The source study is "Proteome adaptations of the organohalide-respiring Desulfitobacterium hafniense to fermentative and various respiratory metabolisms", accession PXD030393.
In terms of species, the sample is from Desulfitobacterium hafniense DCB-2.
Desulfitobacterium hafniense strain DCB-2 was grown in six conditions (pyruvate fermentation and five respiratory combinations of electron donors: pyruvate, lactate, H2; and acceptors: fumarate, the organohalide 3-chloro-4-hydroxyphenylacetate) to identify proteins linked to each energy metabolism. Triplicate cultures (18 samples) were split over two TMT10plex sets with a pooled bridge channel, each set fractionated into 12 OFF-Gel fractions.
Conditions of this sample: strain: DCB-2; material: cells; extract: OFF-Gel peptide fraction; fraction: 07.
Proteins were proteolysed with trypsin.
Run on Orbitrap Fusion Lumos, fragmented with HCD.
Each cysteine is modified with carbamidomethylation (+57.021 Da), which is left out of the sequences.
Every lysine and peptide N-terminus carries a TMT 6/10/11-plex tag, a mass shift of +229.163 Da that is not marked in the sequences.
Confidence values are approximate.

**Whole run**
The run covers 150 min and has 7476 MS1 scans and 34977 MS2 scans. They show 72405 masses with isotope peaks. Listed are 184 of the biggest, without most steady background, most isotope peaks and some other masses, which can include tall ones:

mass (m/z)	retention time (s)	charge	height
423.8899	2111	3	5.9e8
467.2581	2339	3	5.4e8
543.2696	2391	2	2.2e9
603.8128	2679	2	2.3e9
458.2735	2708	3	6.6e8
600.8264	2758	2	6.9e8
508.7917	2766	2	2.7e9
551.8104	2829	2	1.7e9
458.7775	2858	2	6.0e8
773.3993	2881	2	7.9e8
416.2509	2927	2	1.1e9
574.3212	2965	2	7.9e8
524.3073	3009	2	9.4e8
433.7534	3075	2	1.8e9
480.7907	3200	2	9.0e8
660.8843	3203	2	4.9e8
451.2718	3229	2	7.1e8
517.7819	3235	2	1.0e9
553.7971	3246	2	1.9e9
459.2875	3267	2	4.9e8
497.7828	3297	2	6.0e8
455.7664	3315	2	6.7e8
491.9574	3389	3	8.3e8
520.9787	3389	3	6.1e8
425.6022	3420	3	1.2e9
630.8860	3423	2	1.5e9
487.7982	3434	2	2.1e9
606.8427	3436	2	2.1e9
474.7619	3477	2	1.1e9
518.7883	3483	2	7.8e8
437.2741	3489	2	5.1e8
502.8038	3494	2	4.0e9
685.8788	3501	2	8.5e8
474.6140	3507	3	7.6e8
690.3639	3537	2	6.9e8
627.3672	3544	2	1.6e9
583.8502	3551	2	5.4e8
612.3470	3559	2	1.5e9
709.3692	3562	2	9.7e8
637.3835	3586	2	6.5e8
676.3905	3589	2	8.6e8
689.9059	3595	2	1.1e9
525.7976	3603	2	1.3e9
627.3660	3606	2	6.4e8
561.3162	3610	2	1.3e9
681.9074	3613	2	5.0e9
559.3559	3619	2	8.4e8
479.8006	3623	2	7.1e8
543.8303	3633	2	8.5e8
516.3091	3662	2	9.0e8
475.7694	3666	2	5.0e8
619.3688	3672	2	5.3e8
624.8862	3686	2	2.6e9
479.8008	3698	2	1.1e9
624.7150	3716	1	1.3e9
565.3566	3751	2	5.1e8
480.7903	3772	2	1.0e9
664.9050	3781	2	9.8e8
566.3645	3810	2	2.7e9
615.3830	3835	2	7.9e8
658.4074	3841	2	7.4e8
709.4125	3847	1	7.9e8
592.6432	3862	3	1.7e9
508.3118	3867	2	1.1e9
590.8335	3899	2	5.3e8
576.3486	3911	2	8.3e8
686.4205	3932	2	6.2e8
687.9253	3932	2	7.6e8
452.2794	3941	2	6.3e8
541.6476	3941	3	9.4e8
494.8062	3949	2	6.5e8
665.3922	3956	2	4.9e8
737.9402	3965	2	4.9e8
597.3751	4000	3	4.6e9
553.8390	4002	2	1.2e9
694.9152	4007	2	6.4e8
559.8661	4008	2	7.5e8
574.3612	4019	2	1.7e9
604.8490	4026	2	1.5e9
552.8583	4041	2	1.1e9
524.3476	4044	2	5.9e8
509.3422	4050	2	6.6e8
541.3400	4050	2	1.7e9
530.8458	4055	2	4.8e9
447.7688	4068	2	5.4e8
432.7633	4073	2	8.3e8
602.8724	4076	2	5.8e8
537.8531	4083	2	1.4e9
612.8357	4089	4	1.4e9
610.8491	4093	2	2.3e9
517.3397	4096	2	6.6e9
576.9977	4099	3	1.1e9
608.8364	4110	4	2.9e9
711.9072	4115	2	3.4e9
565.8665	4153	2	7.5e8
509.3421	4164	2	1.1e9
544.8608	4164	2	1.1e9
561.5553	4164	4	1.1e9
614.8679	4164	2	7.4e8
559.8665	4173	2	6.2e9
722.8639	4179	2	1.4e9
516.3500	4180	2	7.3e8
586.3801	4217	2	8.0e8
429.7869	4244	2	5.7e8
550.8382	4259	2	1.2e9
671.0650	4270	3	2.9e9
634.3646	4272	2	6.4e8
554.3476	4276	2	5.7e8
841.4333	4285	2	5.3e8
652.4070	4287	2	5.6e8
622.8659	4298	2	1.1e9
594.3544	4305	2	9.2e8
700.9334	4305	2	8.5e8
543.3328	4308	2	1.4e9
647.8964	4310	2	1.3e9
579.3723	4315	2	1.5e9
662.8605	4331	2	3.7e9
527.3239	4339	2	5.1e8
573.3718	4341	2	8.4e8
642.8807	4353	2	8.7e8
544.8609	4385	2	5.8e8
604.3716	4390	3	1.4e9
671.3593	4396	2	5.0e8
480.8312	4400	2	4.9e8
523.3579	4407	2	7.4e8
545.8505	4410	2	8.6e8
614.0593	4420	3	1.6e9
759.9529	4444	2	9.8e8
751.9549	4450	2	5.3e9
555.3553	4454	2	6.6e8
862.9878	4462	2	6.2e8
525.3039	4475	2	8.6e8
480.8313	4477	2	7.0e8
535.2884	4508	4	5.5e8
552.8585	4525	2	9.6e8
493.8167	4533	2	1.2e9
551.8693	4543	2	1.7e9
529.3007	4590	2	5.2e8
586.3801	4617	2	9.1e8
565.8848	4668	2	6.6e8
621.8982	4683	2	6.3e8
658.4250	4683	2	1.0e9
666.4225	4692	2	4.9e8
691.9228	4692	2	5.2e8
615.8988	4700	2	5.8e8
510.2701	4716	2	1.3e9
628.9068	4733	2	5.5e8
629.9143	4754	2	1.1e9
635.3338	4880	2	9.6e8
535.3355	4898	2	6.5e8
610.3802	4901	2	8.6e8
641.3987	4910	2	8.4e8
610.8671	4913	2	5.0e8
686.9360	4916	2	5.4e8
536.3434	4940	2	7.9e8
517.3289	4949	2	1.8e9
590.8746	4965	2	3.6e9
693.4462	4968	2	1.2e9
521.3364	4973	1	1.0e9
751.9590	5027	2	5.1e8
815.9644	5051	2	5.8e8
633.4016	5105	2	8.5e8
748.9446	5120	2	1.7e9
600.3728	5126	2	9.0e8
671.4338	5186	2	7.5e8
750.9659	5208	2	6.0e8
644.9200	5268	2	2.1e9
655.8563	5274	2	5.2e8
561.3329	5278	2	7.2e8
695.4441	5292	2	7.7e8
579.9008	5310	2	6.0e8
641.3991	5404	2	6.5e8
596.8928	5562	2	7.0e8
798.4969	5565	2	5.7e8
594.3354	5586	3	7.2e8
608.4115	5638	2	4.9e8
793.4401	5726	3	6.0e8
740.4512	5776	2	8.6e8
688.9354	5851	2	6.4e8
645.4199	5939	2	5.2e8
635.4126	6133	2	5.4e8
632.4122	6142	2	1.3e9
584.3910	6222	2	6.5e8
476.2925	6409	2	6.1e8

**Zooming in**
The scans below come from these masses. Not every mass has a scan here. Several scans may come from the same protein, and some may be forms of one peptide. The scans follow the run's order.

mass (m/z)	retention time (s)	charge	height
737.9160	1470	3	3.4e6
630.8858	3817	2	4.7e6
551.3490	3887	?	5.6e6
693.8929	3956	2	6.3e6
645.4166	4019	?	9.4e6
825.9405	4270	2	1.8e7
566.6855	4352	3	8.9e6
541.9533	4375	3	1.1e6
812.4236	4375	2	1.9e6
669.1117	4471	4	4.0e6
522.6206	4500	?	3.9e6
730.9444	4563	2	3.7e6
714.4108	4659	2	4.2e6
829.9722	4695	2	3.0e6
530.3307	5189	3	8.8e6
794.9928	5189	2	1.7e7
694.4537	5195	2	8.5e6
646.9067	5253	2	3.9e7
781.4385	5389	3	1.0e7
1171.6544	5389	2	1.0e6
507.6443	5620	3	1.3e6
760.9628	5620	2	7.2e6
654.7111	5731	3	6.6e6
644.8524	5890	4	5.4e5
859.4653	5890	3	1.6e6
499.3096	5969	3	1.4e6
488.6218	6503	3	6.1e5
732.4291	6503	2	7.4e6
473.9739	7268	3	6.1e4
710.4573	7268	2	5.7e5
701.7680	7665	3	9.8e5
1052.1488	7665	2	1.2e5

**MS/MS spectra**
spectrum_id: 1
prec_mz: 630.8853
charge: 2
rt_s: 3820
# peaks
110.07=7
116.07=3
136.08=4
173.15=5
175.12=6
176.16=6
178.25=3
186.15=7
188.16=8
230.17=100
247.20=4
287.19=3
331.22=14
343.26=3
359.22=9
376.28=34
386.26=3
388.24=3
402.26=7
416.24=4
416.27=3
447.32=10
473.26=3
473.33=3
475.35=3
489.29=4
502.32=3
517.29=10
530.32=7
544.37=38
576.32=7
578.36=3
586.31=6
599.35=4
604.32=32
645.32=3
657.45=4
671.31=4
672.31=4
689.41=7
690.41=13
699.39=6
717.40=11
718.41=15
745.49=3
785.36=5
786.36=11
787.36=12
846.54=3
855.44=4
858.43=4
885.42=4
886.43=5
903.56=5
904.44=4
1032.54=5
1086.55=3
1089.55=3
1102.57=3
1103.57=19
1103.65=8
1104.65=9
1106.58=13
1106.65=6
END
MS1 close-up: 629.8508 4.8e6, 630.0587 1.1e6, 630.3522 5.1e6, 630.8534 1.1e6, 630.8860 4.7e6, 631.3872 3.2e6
Leading candidate: EGTSIPAK
Probability correct: 99%
Source protein: Stage 0 sporulation protein A homolog (Dhaf_1561, B8FP86)
Annotated peaks: tag ion (230.17), a1 (331.22), b1 (359.22), y1 (376.28), a2 (388.24), b2 (416.24), y2 (447.32), a3 (489.29), b3 (517.29), y3 (544.37), a4 (576.32), b4-H2O (586.31), b4 (604.32), y4 (657.45), a5 (689.41), b5-H2O (699.39), b5 (717.40)

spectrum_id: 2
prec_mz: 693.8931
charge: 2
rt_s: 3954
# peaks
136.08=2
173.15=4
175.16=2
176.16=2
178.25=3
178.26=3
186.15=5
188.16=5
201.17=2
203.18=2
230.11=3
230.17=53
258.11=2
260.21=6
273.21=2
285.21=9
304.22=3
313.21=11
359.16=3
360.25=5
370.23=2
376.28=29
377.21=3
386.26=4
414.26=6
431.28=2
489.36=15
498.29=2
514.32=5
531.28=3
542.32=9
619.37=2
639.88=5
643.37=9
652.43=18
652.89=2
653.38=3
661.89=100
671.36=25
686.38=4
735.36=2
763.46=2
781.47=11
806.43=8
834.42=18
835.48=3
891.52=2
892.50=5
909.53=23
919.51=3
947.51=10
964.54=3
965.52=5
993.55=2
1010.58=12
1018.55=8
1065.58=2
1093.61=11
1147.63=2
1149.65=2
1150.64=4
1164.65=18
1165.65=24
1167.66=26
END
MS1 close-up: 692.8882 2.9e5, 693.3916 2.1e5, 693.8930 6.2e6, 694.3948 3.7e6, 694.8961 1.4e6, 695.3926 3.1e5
Leading candidate: M[Oxidation]TQEYLK
Probability correct: 99%
Source protein: EcsC family protein (Dhaf_0635, B8FV54)
Annotated peaks: immonium Y (136.08), tag ion (230.17), TQE internal (359.16), y1 (376.28), b1 (377.21), b2-CH4SO (414.26), y2 (489.36), b3-CH4SO (542.32), y3 (652.43), parent-CH4SO++ (661.89), b4-CH4SO (671.36), b4 (735.36), y4-H2O (763.46), y4 (781.47), b5-CH4SO (834.42), y5-H2O (891.52), y5-NH3 (892.50), y5 (909.53), b6-CH4SO (947.51), y6-NH3 (993.55), y6 (1010.58)

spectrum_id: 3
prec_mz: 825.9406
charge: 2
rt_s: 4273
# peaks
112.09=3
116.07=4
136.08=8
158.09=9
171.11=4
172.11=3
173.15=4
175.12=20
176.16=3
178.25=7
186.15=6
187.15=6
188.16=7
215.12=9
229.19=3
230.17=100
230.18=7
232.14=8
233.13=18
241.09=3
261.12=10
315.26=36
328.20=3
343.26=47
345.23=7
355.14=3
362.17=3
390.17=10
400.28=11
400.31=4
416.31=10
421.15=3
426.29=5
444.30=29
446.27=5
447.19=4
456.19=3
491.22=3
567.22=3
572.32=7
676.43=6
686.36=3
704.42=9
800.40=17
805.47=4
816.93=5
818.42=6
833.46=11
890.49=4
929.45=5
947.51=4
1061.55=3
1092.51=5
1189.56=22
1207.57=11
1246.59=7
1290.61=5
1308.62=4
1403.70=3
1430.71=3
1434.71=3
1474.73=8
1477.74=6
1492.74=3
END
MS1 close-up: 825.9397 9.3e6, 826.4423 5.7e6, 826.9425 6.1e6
Leading candidate: unidentified

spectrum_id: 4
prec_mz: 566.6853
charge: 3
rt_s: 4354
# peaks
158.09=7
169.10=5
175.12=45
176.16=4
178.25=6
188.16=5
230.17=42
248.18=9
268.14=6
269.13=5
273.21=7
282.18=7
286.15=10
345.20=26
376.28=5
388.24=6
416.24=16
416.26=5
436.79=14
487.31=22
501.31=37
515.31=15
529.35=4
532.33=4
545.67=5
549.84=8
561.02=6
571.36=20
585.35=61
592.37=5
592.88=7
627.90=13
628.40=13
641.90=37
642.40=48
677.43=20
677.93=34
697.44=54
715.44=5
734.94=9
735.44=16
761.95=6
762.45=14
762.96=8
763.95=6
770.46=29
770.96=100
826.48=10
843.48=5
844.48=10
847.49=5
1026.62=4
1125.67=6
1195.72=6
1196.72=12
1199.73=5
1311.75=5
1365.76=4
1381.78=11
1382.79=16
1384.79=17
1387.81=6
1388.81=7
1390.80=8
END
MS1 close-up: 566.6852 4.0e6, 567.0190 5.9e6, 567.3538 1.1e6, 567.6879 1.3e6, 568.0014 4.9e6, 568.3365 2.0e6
Leading candidate: DAVKEPALLQR
Probability correct: 99%
Source protein: DEAD/DEAH box helicase domain protein (Dhaf_3073, B8G035)
Annotated peaks: y1-NH3 (158.09), PA internal (169.10), y1 (175.12), tag ion (230.17), PAL internal (282.18), y2-NH3 (286.15), b1 (345.20), a2 (388.24), b2 (416.24), y3 (416.26), b4++ (436.79), a3 (487.31), b5++ (501.31), b3 (515.31), y4 (529.35), b6++ (549.84), parent-NH3+++ (561.02), b7++ (585.35), y8++ (592.37), y8++ isotope (592.88), b8++ (641.90), b8++ isotope (642.40), y10++ (677.43), y6 (697.44), y7 (826.48)

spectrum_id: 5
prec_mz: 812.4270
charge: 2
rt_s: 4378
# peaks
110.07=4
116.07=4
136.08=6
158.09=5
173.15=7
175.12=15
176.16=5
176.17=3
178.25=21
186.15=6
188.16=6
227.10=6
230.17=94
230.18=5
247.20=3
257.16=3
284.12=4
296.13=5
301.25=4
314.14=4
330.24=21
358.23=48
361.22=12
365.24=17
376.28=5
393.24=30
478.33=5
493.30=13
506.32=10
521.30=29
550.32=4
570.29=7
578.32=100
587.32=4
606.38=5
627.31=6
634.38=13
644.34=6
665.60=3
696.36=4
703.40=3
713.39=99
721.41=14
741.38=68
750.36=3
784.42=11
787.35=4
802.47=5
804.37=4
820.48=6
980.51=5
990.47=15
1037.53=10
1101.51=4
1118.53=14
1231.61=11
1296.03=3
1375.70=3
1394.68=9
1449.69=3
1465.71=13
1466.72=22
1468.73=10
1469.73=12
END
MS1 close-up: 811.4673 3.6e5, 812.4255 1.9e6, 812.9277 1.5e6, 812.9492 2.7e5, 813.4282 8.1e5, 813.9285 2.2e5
Leading candidate: YIQSVCGPESVR
Probability correct: 99%
Source protein: DEAD/DEAH box helicase domain protein (Dhaf_3073, B8G035)
Annotated peaks: immonium Y (136.08), y1-NH3 (158.09), y1 (175.12), tag ion (230.17), y2-NH3 (257.16), GPE internal (284.12), PES-H2O internal (296.13), PES internal (314.14), y3 (361.22), a1 (365.24), b1 (393.24), a2 (478.33), b2 (506.32), y5-NH3 (570.29), y5 (587.32), a3 (606.38), y6-NH3 (627.31), b3 (634.38), y6 (644.34), b4-H2O (703.40), b4 (721.41), y7-NH3 (787.35), b5-H2O (802.47), y7 (804.37), b5 (820.48), b6 (980.51), y9 (990.47), b7 (1037.53), y10-NH3 (1101.51), y10 (1118.53), y11 (1231.61)

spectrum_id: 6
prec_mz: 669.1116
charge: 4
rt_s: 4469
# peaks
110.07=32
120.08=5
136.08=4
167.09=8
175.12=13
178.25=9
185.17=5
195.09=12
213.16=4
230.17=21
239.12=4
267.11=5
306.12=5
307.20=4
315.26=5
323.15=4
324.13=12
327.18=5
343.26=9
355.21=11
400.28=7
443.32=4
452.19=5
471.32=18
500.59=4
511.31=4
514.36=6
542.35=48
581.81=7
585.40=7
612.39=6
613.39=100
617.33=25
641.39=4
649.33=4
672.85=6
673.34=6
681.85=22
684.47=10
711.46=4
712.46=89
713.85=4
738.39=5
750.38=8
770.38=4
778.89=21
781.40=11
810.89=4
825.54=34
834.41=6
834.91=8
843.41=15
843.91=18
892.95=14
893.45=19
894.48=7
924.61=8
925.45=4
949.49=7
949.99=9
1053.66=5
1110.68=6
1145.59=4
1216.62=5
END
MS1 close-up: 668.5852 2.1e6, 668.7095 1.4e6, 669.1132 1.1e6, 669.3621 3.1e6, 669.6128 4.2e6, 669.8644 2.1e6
Leading candidate: LGAAAVIVEGHEAGGHLGTERPM[Oxidation]R
Probability correct: 99%
Source protein: Probable nitronate monooxygenase (Dhaf_3815, B8FRS1)
Annotated peaks: immonium H (110.07), GH-CO internal (167.09), y1 (175.12), VI-CO internal (185.17), GH internal (195.09), VI internal (213.16), tag ion (230.17), HE-CO internal (239.12), HE internal (267.11), EGH-H2O internal (306.12), a1 (315.26), AGGH internal (323.15), EGH internal (324.13), b1 (343.26), y3-CH4SO (355.21), b2 (400.28), a3 (443.32), b3 (471.32), y4-CH4SO (511.31), a4 (514.36), b4 (542.35), a5 (585.40), b5 (613.39), y12-CH4SO++ (617.33), y12++ (649.33), y13-CH4SO++ (681.85), a6 (684.47), b6 (712.46), y13++ (713.85), y15-CH4SO++ (778.89), y15++ (810.89), b7 (825.54), b8 (924.61), b9 (1053.66), b10 (1110.68)

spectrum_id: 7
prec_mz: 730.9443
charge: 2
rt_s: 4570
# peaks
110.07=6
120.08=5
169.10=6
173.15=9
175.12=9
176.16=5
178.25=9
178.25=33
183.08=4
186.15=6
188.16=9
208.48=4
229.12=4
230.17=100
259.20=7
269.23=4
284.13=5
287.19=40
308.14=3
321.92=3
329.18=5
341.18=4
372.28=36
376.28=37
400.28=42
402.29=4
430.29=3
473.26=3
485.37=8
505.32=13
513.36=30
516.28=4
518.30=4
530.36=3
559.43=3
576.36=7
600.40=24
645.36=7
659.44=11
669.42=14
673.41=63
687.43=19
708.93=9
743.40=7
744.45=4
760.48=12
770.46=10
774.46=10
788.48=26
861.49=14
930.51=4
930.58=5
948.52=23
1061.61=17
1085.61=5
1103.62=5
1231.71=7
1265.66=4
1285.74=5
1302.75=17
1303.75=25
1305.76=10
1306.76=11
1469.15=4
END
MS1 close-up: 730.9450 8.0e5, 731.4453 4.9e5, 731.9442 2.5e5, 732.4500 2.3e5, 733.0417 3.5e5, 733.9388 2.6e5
Leading candidate: not identified

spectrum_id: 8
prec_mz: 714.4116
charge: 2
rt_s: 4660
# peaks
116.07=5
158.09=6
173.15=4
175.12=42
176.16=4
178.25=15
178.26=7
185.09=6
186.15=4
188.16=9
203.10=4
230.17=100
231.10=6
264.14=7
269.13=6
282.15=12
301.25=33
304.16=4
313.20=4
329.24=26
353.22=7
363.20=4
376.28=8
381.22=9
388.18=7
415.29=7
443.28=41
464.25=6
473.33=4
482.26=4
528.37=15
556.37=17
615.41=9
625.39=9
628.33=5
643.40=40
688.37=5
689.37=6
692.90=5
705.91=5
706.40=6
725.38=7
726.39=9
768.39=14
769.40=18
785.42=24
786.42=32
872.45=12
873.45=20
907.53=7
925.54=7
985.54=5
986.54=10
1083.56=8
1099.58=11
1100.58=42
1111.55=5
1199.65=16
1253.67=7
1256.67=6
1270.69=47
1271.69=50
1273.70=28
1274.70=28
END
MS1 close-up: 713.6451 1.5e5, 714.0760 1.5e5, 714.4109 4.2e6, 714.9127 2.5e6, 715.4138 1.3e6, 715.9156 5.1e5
Leading candidate: VNLSPPSVTER
Probability correct: 99%
Source protein: Transcriptional regulator, AsnC family (Dhaf_2206, B8FSM9)
Annotated peaks: y1-NH3 (158.09), y1 (175.12), tag ion (230.17), SPP-H2O internal (264.14), SPP internal (282.15), a1 (301.25), y2 (304.16), b1 (329.24), PPSV internal (381.22), y3-NH3 (388.18), a2 (415.29), b2 (443.28), PPSVT internal (482.26), a3 (528.37), b3 (556.37), a4 (615.41), b4-H2O (625.39), b4 (643.40), y6 (688.37), y7-NH3 (768.39), y7 (785.42), y8 (872.45), y9 (985.54), y10 (1099.58)

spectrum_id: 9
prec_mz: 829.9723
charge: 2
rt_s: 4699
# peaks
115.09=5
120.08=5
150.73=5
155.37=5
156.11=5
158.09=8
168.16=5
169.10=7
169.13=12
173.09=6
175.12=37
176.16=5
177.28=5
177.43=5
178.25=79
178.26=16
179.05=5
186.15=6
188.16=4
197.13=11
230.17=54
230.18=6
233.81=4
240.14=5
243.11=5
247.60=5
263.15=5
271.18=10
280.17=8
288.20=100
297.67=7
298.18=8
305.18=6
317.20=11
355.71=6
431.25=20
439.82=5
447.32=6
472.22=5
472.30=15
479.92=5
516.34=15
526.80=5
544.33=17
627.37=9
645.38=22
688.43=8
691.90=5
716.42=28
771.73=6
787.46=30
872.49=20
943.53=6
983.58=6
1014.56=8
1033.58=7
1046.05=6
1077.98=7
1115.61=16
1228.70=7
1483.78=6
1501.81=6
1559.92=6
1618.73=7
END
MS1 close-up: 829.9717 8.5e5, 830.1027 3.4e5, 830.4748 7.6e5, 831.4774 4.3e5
Leading candidate: SNLTAAPVTATDLR
Probability correct: 99%
Source protein: UDP-N-acetylglucosamine 1-carboxyvinyltransferase (murA, B8FZ31)
Annotated peaks: y1-NH3 (158.09), AP internal (169.10), PV-CO internal (169.13), TA internal (173.09), y1 (175.12), PV internal (197.13), tag ion (230.17), AAP internal (240.14), y2-NH3 (271.18), PVT-H2O internal (280.17), y2 (288.20), PVT internal (298.18), b1 (317.20), b2 (431.25), a3 (516.34), b3 (544.33), b4-H2O (627.37), b4 (645.38), a5 (688.43), b5 (716.42), b6 (787.46), y8 (872.49), y9 (943.53), b8 (983.58), y10 (1014.56), y11 (1115.61), y12 (1228.70)

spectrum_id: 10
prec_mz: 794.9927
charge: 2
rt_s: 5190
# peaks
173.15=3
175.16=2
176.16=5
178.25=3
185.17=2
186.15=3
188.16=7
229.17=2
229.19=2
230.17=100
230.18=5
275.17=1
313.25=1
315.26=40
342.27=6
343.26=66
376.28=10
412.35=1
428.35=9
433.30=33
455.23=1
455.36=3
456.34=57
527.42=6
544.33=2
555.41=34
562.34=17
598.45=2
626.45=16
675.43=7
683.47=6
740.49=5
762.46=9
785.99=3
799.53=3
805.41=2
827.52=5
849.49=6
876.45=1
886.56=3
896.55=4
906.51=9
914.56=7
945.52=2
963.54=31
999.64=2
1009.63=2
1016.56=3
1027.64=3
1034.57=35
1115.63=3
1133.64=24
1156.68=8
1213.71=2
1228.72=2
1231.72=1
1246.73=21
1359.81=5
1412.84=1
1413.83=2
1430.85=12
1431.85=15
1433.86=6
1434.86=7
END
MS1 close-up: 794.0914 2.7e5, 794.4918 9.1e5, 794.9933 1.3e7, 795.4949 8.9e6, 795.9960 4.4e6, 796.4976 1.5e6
Leading candidate: IIVAGGSSLEGK
Probability correct: 99%
Source protein: UDP-N-acetylglucosamine 1-carboxyvinyltransferase (murA, B8FZ31)
Annotated peaks: tag ion (230.17), a1 (315.26), b1 (343.26), y1 (376.28), a2 (428.35), y2 (433.30), b2 (456.34), a3 (527.42), y3-H2O (544.33), b3 (555.41), y3 (562.34), a4 (598.45), b4 (626.45), y4 (675.43), b5 (683.47), b6 (740.49), y5 (762.46), parent-H2O++ (785.99), a7 (799.53), b7 (827.52), y6 (849.49), a8 (886.56), b8-H2O (896.55), y7 (906.51), b8 (914.56), y8-H2O (945.52), y8 (963.54), a9 (999.64), b9-H2O (1009.63), y9-H2O (1016.56), b9 (1027.64), y9 (1034.57), y10-H2O (1115.63), y10 (1133.64), b10 (1156.68), b11 (1213.71), y11-H2O (1228.72), y11 (1246.73)

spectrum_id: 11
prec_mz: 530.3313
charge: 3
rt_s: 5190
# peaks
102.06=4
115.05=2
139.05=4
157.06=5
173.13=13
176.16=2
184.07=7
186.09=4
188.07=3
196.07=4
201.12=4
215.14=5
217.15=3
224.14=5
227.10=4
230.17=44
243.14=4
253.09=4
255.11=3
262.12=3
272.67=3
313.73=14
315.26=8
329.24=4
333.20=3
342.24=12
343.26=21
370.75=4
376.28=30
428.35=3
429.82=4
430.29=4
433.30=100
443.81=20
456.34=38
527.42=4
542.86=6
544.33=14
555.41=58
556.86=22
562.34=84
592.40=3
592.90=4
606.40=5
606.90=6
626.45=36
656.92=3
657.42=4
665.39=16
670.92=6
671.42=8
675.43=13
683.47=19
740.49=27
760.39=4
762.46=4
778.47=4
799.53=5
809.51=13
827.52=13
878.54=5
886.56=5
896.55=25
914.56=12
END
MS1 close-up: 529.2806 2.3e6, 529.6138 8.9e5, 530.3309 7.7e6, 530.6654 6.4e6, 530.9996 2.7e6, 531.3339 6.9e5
Same neutral mass as scan 10, in a different charge state and at about the same time. The peaks in common include that scan's b6, b7, b8, y1, y2, y3, y4 and y5.
Leading candidate: IIVAGGSSLEGK
Probability correct: 99%
Source protein: UDP-N-acetylglucosamine 1-carboxyvinyltransferase (murA, B8FZ31)
Annotated peaks: immonium E (102.06), GG internal (115.05), SL-CO internal (173.13), AGG internal (186.09), SL internal (201.12), LE-CO internal (215.14), y2++ (217.15), tag ion (230.17), LE internal (243.14), y3-H2O++ (272.67), a1 (315.26), b1 (343.26), y1 (376.28), a2 (428.35), y2 (433.30), b2 (456.34), a3 (527.42), y3-H2O (544.33), b3 (555.41), y3 (562.34), b4 (626.45), y4-H2O (657.42), y4 (675.43), b5 (683.47), b6 (740.49), y5 (762.46), a7 (799.53), b7-H2O (809.51), b7 (827.52), a8 (886.56), b8-H2O (896.55), b8 (914.56)

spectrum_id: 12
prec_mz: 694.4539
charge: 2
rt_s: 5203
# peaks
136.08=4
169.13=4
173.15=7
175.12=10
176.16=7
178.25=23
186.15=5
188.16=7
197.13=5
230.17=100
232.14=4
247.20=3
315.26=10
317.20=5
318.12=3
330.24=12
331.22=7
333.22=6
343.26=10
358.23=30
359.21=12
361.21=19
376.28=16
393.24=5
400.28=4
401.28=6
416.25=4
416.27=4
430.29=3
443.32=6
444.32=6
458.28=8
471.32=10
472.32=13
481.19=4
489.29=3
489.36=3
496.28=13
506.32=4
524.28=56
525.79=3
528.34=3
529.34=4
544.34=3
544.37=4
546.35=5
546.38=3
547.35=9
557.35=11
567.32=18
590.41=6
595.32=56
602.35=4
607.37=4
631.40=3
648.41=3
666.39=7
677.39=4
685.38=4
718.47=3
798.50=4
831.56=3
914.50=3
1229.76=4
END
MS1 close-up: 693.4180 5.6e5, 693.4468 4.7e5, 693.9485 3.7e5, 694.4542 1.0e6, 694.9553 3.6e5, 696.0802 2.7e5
Leading candidate: EVVLQTIK
Probability correct: 90%
Source protein: DegV family protein (Dhaf_2385, B8FTI0)
Annotated peaks: tag ion (230.17), a1 (331.22), b1 (359.21), y1 (376.28), a2 (430.29), b2 (458.28), y2 (489.36), b3 (557.35), y3 (590.41), y4 (718.47), b5 (798.50), y5 (831.56)

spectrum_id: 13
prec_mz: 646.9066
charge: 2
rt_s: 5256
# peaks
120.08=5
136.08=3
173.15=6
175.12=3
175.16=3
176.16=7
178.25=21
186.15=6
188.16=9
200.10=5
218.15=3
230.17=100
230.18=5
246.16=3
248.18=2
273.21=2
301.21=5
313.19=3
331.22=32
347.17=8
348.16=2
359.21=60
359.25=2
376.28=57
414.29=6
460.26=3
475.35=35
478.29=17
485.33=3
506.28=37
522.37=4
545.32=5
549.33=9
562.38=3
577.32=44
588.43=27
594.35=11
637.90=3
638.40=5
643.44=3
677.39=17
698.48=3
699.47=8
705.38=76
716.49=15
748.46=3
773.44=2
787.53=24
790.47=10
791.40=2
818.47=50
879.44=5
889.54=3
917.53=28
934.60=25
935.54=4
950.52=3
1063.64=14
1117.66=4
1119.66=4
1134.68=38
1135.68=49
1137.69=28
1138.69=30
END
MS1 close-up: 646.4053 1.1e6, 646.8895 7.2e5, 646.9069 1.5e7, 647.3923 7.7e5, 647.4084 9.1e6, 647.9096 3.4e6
Leading candidate: EFAQLVK
Probability correct: 99%
Source protein: Probable nitronate monooxygenase (Dhaf_3815, B8FRS1)
Annotated peaks: immonium F (120.08), AQ internal (200.10), tag ion (230.17), AQL internal (313.19), a1 (331.22), FAQ internal (347.17), b1 (359.21), y1-NH3 (359.25), y1 (376.28), FAQL internal (460.26), y2 (475.35), a2 (478.29), b2 (506.28), a3 (549.33), b3 (577.32), y3 (588.43), parent-H2O++ (637.90), parent-NH3++ (638.40), a4 (677.39), y4-H2O (698.48), y4-NH3 (699.47), b4 (705.38), y4 (716.49), y5 (787.53), a5 (790.47), b5 (818.47), a6 (889.54), b6 (917.53), y6 (934.60)

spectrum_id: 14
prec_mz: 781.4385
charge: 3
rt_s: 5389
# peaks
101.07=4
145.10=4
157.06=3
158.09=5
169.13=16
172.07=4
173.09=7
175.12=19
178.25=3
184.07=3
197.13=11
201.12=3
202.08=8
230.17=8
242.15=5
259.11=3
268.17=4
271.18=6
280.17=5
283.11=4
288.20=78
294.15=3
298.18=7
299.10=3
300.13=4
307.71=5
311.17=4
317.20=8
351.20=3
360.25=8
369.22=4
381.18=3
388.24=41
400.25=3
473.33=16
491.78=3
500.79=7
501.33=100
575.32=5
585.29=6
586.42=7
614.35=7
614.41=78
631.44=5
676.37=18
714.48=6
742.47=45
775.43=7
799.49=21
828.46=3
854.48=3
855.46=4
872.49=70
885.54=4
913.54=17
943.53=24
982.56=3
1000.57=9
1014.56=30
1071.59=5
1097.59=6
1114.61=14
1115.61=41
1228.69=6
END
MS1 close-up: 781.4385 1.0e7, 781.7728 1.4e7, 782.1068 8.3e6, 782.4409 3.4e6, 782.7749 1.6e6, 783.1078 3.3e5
Compared with scan 9, this peptide measures about 683.36 Da heavier. Shared peaks include that scan's b1, y1, y2, y8, y9, y10, y11 and y12. Moved by the same mass: scan 9's b2 to 1114.61 (b9 here).
Leading candidate: SAIIQGNSNLTAAPVTATDLR
Probability correct: 99%
Source protein: UDP-N-acetylglucosamine 1-carboxyvinyltransferase (murA, B8FZ31)
Annotated peaks: immonium Q (101.07), TA-CO internal (145.10), y1-NH3 (158.09), PV-CO internal (169.13), GN internal (172.07), TA internal (173.09), y1 (175.12), NS-H2O internal (184.07), PV internal (197.13), VT internal (201.12), NS internal (202.08), tag ion (230.17), IQ internal (242.15), GNS internal (259.11), APV internal (268.17), y2-NH3 (271.18), PVT-H2O internal (280.17), y2 (288.20), PVT internal (298.18), QGN internal (300.13), b1 (317.20), a2 (360.25), APVT internal (369.22), b2 (388.24), a3 (473.33), b3 (501.33), y5 (575.32), PVTATD internal (585.29), a4 (586.42), b4 (614.41), y6 (676.37), a5 (714.48), b5 (742.47), y7 (775.43), b6 (799.49), y8-H2O (854.48), y8-NH3 (855.46), y8 (872.49), a7 (885.54), b7 (913.54), y9 (943.53), b8-H2O (982.56), b8 (1000.57), y10 (1014.56), b9-NH3 (1097.59), b9 (1114.61), y11 (1115.61), y12 (1228.69)

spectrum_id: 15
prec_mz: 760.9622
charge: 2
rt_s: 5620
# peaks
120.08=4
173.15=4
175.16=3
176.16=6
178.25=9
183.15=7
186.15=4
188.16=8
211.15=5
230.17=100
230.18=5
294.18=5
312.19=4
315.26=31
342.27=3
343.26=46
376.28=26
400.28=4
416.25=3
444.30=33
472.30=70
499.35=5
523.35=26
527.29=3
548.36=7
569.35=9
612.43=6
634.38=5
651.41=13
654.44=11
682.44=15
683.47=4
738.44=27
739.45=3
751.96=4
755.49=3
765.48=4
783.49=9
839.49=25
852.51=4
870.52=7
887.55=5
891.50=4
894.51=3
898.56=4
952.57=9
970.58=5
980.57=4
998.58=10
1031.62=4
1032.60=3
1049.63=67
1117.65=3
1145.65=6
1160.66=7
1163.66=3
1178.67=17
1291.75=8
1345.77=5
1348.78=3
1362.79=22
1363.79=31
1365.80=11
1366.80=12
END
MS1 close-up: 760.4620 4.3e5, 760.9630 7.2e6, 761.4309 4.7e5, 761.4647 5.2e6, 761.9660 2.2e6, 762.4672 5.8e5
Leading candidate: LEPLTSQFK
Probability correct: 99%
Source protein: DEAD/DEAH box helicase domain protein (Dhaf_3073, B8G035)
Annotated peaks: immonium F (120.08), PL-CO internal (183.15), PL internal (211.15), tag ion (230.17), PLT-H2O internal (294.18), PLT internal (312.19), a1 (315.26), b1 (343.26), y1 (376.28), a2 (444.30), b2 (472.30), y2 (523.35), PLTSQ internal (527.29), b3 (569.35), y3-NH3 (634.38), y3 (651.41), a4 (654.44), b4 (682.44), y4 (738.44), parent-H2O++ (751.96), a5 (755.49), b5-H2O (765.48), b5 (783.49), y5 (839.49), b6-H2O (852.51), b6 (870.52), y6 (952.57), a7 (970.58), b7-H2O (980.57), b7 (998.58), y7-H2O (1031.62), y7-NH3 (1032.60), y7 (1049.63), a8 (1117.65), b8 (1145.65), y8-H2O (1160.66), y8 (1178.67)

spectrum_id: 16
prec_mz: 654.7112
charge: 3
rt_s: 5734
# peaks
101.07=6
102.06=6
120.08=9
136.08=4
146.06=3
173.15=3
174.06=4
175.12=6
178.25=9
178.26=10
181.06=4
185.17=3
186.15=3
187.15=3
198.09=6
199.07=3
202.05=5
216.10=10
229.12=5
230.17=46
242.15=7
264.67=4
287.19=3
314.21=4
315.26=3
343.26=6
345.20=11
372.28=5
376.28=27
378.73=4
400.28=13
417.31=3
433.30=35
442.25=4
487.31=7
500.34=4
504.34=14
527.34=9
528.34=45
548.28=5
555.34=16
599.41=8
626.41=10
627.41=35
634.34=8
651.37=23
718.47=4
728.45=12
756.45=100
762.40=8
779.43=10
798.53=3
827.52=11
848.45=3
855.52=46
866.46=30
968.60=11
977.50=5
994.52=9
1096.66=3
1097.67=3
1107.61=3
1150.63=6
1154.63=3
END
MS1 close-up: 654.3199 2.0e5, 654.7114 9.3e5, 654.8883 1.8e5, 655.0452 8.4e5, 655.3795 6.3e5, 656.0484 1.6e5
Leading candidate: no confident match

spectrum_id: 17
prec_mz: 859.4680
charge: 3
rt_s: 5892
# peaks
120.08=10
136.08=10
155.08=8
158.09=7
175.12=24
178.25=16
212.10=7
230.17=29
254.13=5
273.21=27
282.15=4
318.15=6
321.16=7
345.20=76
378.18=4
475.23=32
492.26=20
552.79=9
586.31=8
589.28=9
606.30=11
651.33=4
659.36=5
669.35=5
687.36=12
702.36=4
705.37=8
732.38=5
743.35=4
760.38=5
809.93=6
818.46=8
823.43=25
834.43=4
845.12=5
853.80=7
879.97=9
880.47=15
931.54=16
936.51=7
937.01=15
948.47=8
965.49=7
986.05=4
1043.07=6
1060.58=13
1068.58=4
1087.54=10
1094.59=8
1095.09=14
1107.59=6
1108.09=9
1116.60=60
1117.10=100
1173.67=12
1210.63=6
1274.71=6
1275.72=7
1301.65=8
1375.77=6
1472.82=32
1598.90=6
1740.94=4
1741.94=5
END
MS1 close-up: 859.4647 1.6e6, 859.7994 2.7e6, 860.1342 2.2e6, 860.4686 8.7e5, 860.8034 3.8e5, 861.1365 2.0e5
Leading candidate: DPGSTFNRPTTIELLVNPGYR
Probability correct: 99%
Source protein: CRISPR-associated protein Cas5 (Dhaf_3937, B8FSG3)
Annotated peaks: immonium F (120.08), immonium Y (136.08), PG internal (155.08), y1-NH3 (158.09), y1 (175.12), NP internal (212.10), tag ion (230.17), PGY internal (318.15), y2-NH3 (321.16), b1 (345.20), y3-NH3 (378.18), y4-NH3 (475.23), y4 (492.26), b8++ (552.79), b4 (586.31), y5-NH3 (589.28), y5 (606.30), a5 (659.36), b5-H2O (669.35), b5 (687.36), b11++ (702.36), y6 (705.37), y7 (818.46), b13++ (823.43), b6 (834.43), parent-NH3+++ (853.80), b14++ (879.97), b14++ isotope (880.47), y8 (931.54), b15++ (936.51), y16-NH3++ (937.01), b7 (948.47), b16++ (986.05), b17++ (1043.07), y9 (1060.58), b8-NH3 (1087.54), y20-H2O++ (1107.59), y20-NH3++ (1108.09), y20++ (1116.60), y20++ isotope (1117.10), y10 (1173.67), y11 (1274.71), y11 isotope (1275.72), y12 (1375.77), y13 (1472.82), b14-H2O (1740.94), b14-H2O isotope (1741.94)

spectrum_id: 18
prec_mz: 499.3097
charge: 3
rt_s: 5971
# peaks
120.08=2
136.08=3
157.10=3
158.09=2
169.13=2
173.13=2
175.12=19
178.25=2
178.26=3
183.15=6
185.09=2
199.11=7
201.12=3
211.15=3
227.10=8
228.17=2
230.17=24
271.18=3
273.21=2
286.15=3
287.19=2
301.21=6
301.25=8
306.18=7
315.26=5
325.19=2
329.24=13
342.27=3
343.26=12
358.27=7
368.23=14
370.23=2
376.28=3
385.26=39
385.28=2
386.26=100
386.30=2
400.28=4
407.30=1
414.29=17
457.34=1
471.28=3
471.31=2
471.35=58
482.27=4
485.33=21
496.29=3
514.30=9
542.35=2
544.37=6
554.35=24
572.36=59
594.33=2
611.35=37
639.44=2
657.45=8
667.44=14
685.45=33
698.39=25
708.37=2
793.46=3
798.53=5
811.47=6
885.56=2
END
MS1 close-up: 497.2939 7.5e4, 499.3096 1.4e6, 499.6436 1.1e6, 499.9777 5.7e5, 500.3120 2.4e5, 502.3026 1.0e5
Leading candidate: IAASLLSPEPIR
Probability correct: 99%
Source protein: UDP-N-acetylglucosamine 1-carboxyvinyltransferase (murA, B8FZ31)
Annotated peaks: SP-CO internal (157.10), y1-NH3 (158.09), SL-CO internal (173.13), y1 (175.12), PI-CO internal (183.15), SP internal (185.09), PE-CO internal (199.11), SL internal (201.12), PI internal (211.15), PE internal (227.10), tag ion (230.17), y2-NH3 (271.18), y5++ (306.18), a1 (315.26), b1 (343.26), y3-NH3 (368.23), y3 (385.26), a2 (386.30), b2 (414.29), a3 (457.34), b3 (485.33), y4-H2O (496.29), y4 (514.30), a4 (544.37), b4-H2O (554.35), b4 (572.36), y5-NH3 (594.33), y5 (611.35), a5 (657.45), b5-H2O (667.44), b5 (685.45), y6 (698.39), y7-H2O (793.46), b6 (798.53), y7 (811.47), b7 (885.56)

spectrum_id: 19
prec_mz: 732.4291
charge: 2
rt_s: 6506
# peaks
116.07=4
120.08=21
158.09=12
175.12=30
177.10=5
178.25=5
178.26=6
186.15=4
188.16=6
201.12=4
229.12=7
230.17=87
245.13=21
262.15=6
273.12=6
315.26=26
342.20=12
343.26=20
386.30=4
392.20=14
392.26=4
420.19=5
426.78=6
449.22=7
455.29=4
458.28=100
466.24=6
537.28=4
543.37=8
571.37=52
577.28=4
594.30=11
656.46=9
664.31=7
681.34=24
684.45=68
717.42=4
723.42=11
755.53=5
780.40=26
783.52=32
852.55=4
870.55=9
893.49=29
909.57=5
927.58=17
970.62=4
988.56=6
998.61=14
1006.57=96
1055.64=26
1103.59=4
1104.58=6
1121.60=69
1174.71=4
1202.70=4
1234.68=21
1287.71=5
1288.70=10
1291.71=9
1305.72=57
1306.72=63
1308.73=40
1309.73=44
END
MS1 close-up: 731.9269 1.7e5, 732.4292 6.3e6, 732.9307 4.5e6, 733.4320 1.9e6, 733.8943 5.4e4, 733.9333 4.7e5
Leading candidate: IDLLVSGAGFSR
Probability correct: 99%
Source protein: Probable nitronate monooxygenase (Dhaf_3815, B8FRS1)
Annotated peaks: immonium F (120.08), y1-NH3 (158.09), y1 (175.12), DL-CO internal (201.12), DL internal (229.12), tag ion (230.17), y2-NH3 (245.13), y2 (262.15), SGAG internal (273.12), a1 (315.26), DLL internal (342.20), b1 (343.26), y3-NH3 (392.20), y4-NH3 (449.22), b2 (458.28), y4 (466.24), y5 (537.28), a3 (543.37), b3 (571.37), y6-NH3 (577.28), y6 (594.30), a4 (656.46), y7-NH3 (664.31), y7 (681.34), b4 (684.45), parent-H2O++ (723.42), a5 (755.53), y8 (780.40), b5 (783.52), b6-H2O (852.55), b6 (870.55), y9 (893.49), b7-H2O (909.57), b7 (927.58), a8 (970.62), y10-H2O (988.56), b8 (998.61), y10 (1006.57), b9 (1055.64), y11-H2O (1103.59), y11-NH3 (1104.58), y11 (1121.60), a10 (1174.71), b10 (1202.70)

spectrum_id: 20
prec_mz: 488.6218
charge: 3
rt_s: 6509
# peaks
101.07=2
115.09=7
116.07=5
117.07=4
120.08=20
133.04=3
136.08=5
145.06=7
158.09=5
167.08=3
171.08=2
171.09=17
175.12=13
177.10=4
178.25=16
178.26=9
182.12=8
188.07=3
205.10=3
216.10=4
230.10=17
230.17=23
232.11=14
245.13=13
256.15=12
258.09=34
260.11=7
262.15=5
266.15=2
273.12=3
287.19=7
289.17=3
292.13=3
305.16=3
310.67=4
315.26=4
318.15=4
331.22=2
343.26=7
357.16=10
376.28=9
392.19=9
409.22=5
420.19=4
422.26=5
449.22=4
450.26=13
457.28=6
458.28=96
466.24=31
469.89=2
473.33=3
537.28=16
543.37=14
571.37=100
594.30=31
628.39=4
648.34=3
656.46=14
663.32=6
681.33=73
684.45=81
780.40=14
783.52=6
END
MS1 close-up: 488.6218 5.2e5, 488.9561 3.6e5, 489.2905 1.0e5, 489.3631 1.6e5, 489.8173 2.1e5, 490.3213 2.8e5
The same neutral mass as scan 19, in a different charge state and at about the same time. The peaks in common include that scan's b5, y1, y2, y4, y5, y6, y7 and y8.
Leading candidate: IDLLVSGAGFSR
Probability correct: 99%
Source protein: Probable nitronate monooxygenase (Dhaf_3815, B8FRS1)
Annotated peaks: SG-CO internal (117.07), immonium F (120.08), SG internal (145.06), y1-NH3 (158.09), y1 (175.12), GF-CO internal (177.10), GF internal (205.10), SGA internal (216.10), tag ion (230.17), y2-NH3 (245.13), y2 (262.15), SGAG internal (273.12), GFS internal (292.13), a1 (315.26), b1 (343.26), y3-NH3 (392.19), y3 (409.22), y4-NH3 (449.22), b2 (458.28), y4 (466.24), y5 (537.28), a3 (543.37), b3 (571.37), y6 (594.30), a4 (656.46), y7-H2O (663.32), y7 (681.33), b4 (684.45), y8 (780.40), b5 (783.52)

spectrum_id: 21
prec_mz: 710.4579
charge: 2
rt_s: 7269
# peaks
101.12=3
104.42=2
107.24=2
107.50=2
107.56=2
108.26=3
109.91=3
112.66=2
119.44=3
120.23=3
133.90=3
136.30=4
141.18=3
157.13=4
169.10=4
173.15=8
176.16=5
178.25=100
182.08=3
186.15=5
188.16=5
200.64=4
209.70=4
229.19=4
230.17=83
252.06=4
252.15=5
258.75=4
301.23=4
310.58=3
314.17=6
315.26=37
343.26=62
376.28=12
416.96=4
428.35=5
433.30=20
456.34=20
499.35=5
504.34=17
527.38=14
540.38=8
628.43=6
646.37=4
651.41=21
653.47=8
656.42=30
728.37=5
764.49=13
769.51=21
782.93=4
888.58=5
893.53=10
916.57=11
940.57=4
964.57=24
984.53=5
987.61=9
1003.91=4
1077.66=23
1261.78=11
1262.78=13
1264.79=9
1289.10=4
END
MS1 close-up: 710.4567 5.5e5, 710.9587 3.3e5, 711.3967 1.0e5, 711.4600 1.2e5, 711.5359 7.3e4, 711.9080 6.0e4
Leading candidate: ILAELFAGK
Probability correct: 99%
Source protein: Stage 0 sporulation protein A homolog (Dhaf_1561, B8FP86)
Annotated peaks: tag ion (230.17), LAE internal (314.17), a1 (315.26), b1 (343.26), y1 (376.28), a2 (428.35), y2 (433.30), b2 (456.34), y3 (504.34), b3 (527.38), a4 (628.43), y4 (651.41), b4 (656.42), y5 (764.49), b5 (769.51), a6 (888.58), y6 (893.53), b6 (916.57), y7 (964.57), b7 (987.61), y8 (1077.66)

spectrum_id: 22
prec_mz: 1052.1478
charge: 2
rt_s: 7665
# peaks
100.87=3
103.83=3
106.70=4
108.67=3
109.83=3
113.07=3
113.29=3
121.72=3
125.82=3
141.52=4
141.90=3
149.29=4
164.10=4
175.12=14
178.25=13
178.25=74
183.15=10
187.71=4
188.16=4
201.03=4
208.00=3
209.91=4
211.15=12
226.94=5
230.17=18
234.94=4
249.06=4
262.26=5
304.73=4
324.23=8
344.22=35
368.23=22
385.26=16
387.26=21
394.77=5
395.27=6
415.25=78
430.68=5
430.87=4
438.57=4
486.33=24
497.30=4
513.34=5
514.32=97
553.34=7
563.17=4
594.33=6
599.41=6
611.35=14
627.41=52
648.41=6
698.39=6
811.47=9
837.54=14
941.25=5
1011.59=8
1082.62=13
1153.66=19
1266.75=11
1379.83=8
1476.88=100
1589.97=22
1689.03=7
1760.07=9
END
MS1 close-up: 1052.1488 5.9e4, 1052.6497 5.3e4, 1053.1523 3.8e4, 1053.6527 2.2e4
Relative to scan 18, the neutral mass is about 607.37 Da heavier. Shared peaks include scan 18's y1, y3, y5, y6 and y7.
Leading candidate: NAVLPLIAASLLSPEPIR
Probability correct: 99%
Source protein: UDP-N-acetylglucosamine 1-carboxyvinyltransferase (murA, B8FZ31)
Annotated peaks: y1 (175.12), LP-CO internal (183.15), LP internal (211.15), tag ion (230.17), LPL internal (324.23), b1 (344.22), y3-NH3 (368.23), y3 (385.26), a2 (387.26), PLIA internal (395.27), b2 (415.25), a3 (486.33), b3-NH3 (497.30), b3 (514.32), PLIAAS internal (553.34), y5-NH3 (594.33), a4 (599.41), y5 (611.35), b4 (627.41), y6 (698.39), y7 (811.47), b6 (837.54), y9 (1011.59), y10 (1082.62), y11 (1153.66), y12 (1266.75), y13 (1379.83), y14 (1476.88), y16 (1689.03), y17 (1760.07)

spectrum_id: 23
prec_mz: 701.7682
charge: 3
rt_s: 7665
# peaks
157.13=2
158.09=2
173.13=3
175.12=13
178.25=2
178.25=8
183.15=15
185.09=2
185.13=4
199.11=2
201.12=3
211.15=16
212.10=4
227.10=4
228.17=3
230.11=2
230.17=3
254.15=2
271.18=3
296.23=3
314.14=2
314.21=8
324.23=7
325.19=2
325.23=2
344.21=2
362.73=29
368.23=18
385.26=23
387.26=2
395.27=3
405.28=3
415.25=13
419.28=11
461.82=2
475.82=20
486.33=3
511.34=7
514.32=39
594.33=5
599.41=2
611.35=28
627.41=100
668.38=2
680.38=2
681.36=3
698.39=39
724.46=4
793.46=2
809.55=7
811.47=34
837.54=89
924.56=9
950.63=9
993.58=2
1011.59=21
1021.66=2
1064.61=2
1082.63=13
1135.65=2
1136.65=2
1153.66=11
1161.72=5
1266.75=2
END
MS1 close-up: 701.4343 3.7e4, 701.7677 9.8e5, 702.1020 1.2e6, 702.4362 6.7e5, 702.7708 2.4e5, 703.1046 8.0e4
The same neutral mass as scan 22, in a different charge state and at about the same time. The peaks in common include scan 22's y3, y5, y6, y7, y9, y10, y11 and y12.
Leading candidate: NAVLPLIAASLLSPEPIR
Probability correct: 99%
Source protein: UDP-N-acetylglucosamine 1-carboxyvinyltransferase (murA, B8FZ31)
Annotated peaks: IA-CO internal (157.13), y1-NH3 (158.09), SL-CO internal (173.13), y1 (175.12), LP-CO internal (183.15), SP internal (185.09), IA internal (185.13), PE-CO internal (199.11), SL internal (201.12), LP internal (211.15), AAS-H2O internal (212.10), PE internal (227.10), AAS internal (230.11), tag ion (230.17), y2-NH3 (271.18), SPE internal (314.14), SLL internal (314.21), LPL internal (324.23), b1 (344.21), y3-NH3 (368.23), y3 (385.26), a2 (387.26), PLIA internal (395.27), b2 (415.25), a3 (486.33), b3 (514.32), y5-NH3 (594.33), a4 (599.41), y5 (611.35), b4 (627.41), y6-H2O (680.38), y6-NH3 (681.36), y6 (698.39), b5 (724.46), y7-H2O (793.46), a6 (809.55), y7 (811.47), b6 (837.54), y8 (924.56), b7 (950.63), y9-H2O (993.58), y9 (1011.59), b8 (1021.66), y10-H2O (1064.61), y10 (1082.63), y11-H2O (1135.65), y11-H2O isotope (1136.65), y11 (1153.66), b10-H2O (1161.72), y12 (1266.75)

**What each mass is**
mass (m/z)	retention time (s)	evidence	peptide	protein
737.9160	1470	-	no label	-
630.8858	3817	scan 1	EGTSIPAK	Stage 0 sporulation protein A homolog (B8FP86)
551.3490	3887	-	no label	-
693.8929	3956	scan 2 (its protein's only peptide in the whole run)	M[Oxidation]TQEYLK	EcsC family protein (B8FV54) (rests on one peptide)
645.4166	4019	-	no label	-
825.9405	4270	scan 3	no label	-
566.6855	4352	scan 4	DAVKEPALLQR	DEAD/DEAH box helicase domain protein (B8G035)
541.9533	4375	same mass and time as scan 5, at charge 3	YIQSVCGPESVR	DEAD/DEAH box helicase domain protein (B8G035)
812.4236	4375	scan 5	YIQSVCGPESVR	DEAD/DEAH box helicase domain protein (B8G035)
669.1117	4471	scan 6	LGAAAVIVEGHEAGGHLGTERPM[Oxidation]R	Probable nitronate monooxygenase (B8FRS1)
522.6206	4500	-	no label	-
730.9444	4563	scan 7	no label	-
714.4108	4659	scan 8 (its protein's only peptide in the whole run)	VNLSPPSVTER	Transcriptional regulator, AsnC family (B8FSM9) (rests on one peptide)
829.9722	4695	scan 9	SNLTAAPVTATDLR	murA
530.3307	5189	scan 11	IIVAGGSSLEGK	murA
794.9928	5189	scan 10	IIVAGGSSLEGK	murA
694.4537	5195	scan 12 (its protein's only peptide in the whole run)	EVVLQTIK	DegV family protein (B8FTI0) (rests on one peptide)
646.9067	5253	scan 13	EFAQLVK	Probable nitronate monooxygenase (B8FRS1)
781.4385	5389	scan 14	SAIIQGNSNLTAAPVTATDLR	murA
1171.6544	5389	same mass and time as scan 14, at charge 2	SAIIQGNSNLTAAPVTATDLR	murA
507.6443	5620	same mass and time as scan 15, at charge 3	LEPLTSQFK	DEAD/DEAH box helicase domain protein (B8G035)
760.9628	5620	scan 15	LEPLTSQFK	DEAD/DEAH box helicase domain protein (B8G035)
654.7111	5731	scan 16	no label	-
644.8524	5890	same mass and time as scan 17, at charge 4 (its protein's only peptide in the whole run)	DPGSTFNRPTTIELLVNPGYR	CRISPR-associated protein Cas5 (B8FSG3) (rests on one peptide)
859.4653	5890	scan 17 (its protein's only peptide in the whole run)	DPGSTFNRPTTIELLVNPGYR	CRISPR-associated protein Cas5 (B8FSG3) (rests on one peptide)
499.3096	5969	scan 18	IAASLLSPEPIR	murA
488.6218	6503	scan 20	IDLLVSGAGFSR	Probable nitronate monooxygenase (B8FRS1)
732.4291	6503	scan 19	IDLLVSGAGFSR	Probable nitronate monooxygenase (B8FRS1)
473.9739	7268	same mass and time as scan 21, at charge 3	ILAELFAGK	Stage 0 sporulation protein A homolog (B8FP86)
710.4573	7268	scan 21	ILAELFAGK	Stage 0 sporulation protein A homolog (B8FP86)
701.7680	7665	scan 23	NAVLPLIAASLLSPEPIR	murA
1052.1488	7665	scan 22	NAVLPLIAASLLSPEPIR	murA

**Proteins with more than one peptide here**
- Scans 1 and 21: 2 peptides of Stage 0 sporulation protein A homolog (Dhaf_1561, B8FP86). These scans cover residues 64-72 and 84-91 of its 455 residues.
- Scans 4, 5 and 15: 3 peptides of DEAD/DEAH box helicase domain protein (Dhaf_3073, B8G035). These scans cover residues 422-430, 675-686 and 734-744 of its 762 residues.
- Scans 6, 13, 19 and 20: 3 peptides of Probable nitronate monooxygenase (Dhaf_3815, B8FRS1). These scans cover residues 79-85, 92-103 and 132-155 of its 314 residues.
- Scans 9, 10, 11, 14, 18, 22 and 23: 5 peptides of UDP-N-acetylglucosamine 1-carboxyvinyltransferase (murA, B8FZ31). These scans cover residues 4-15, 23-40 and 350-370 of its 416 residues.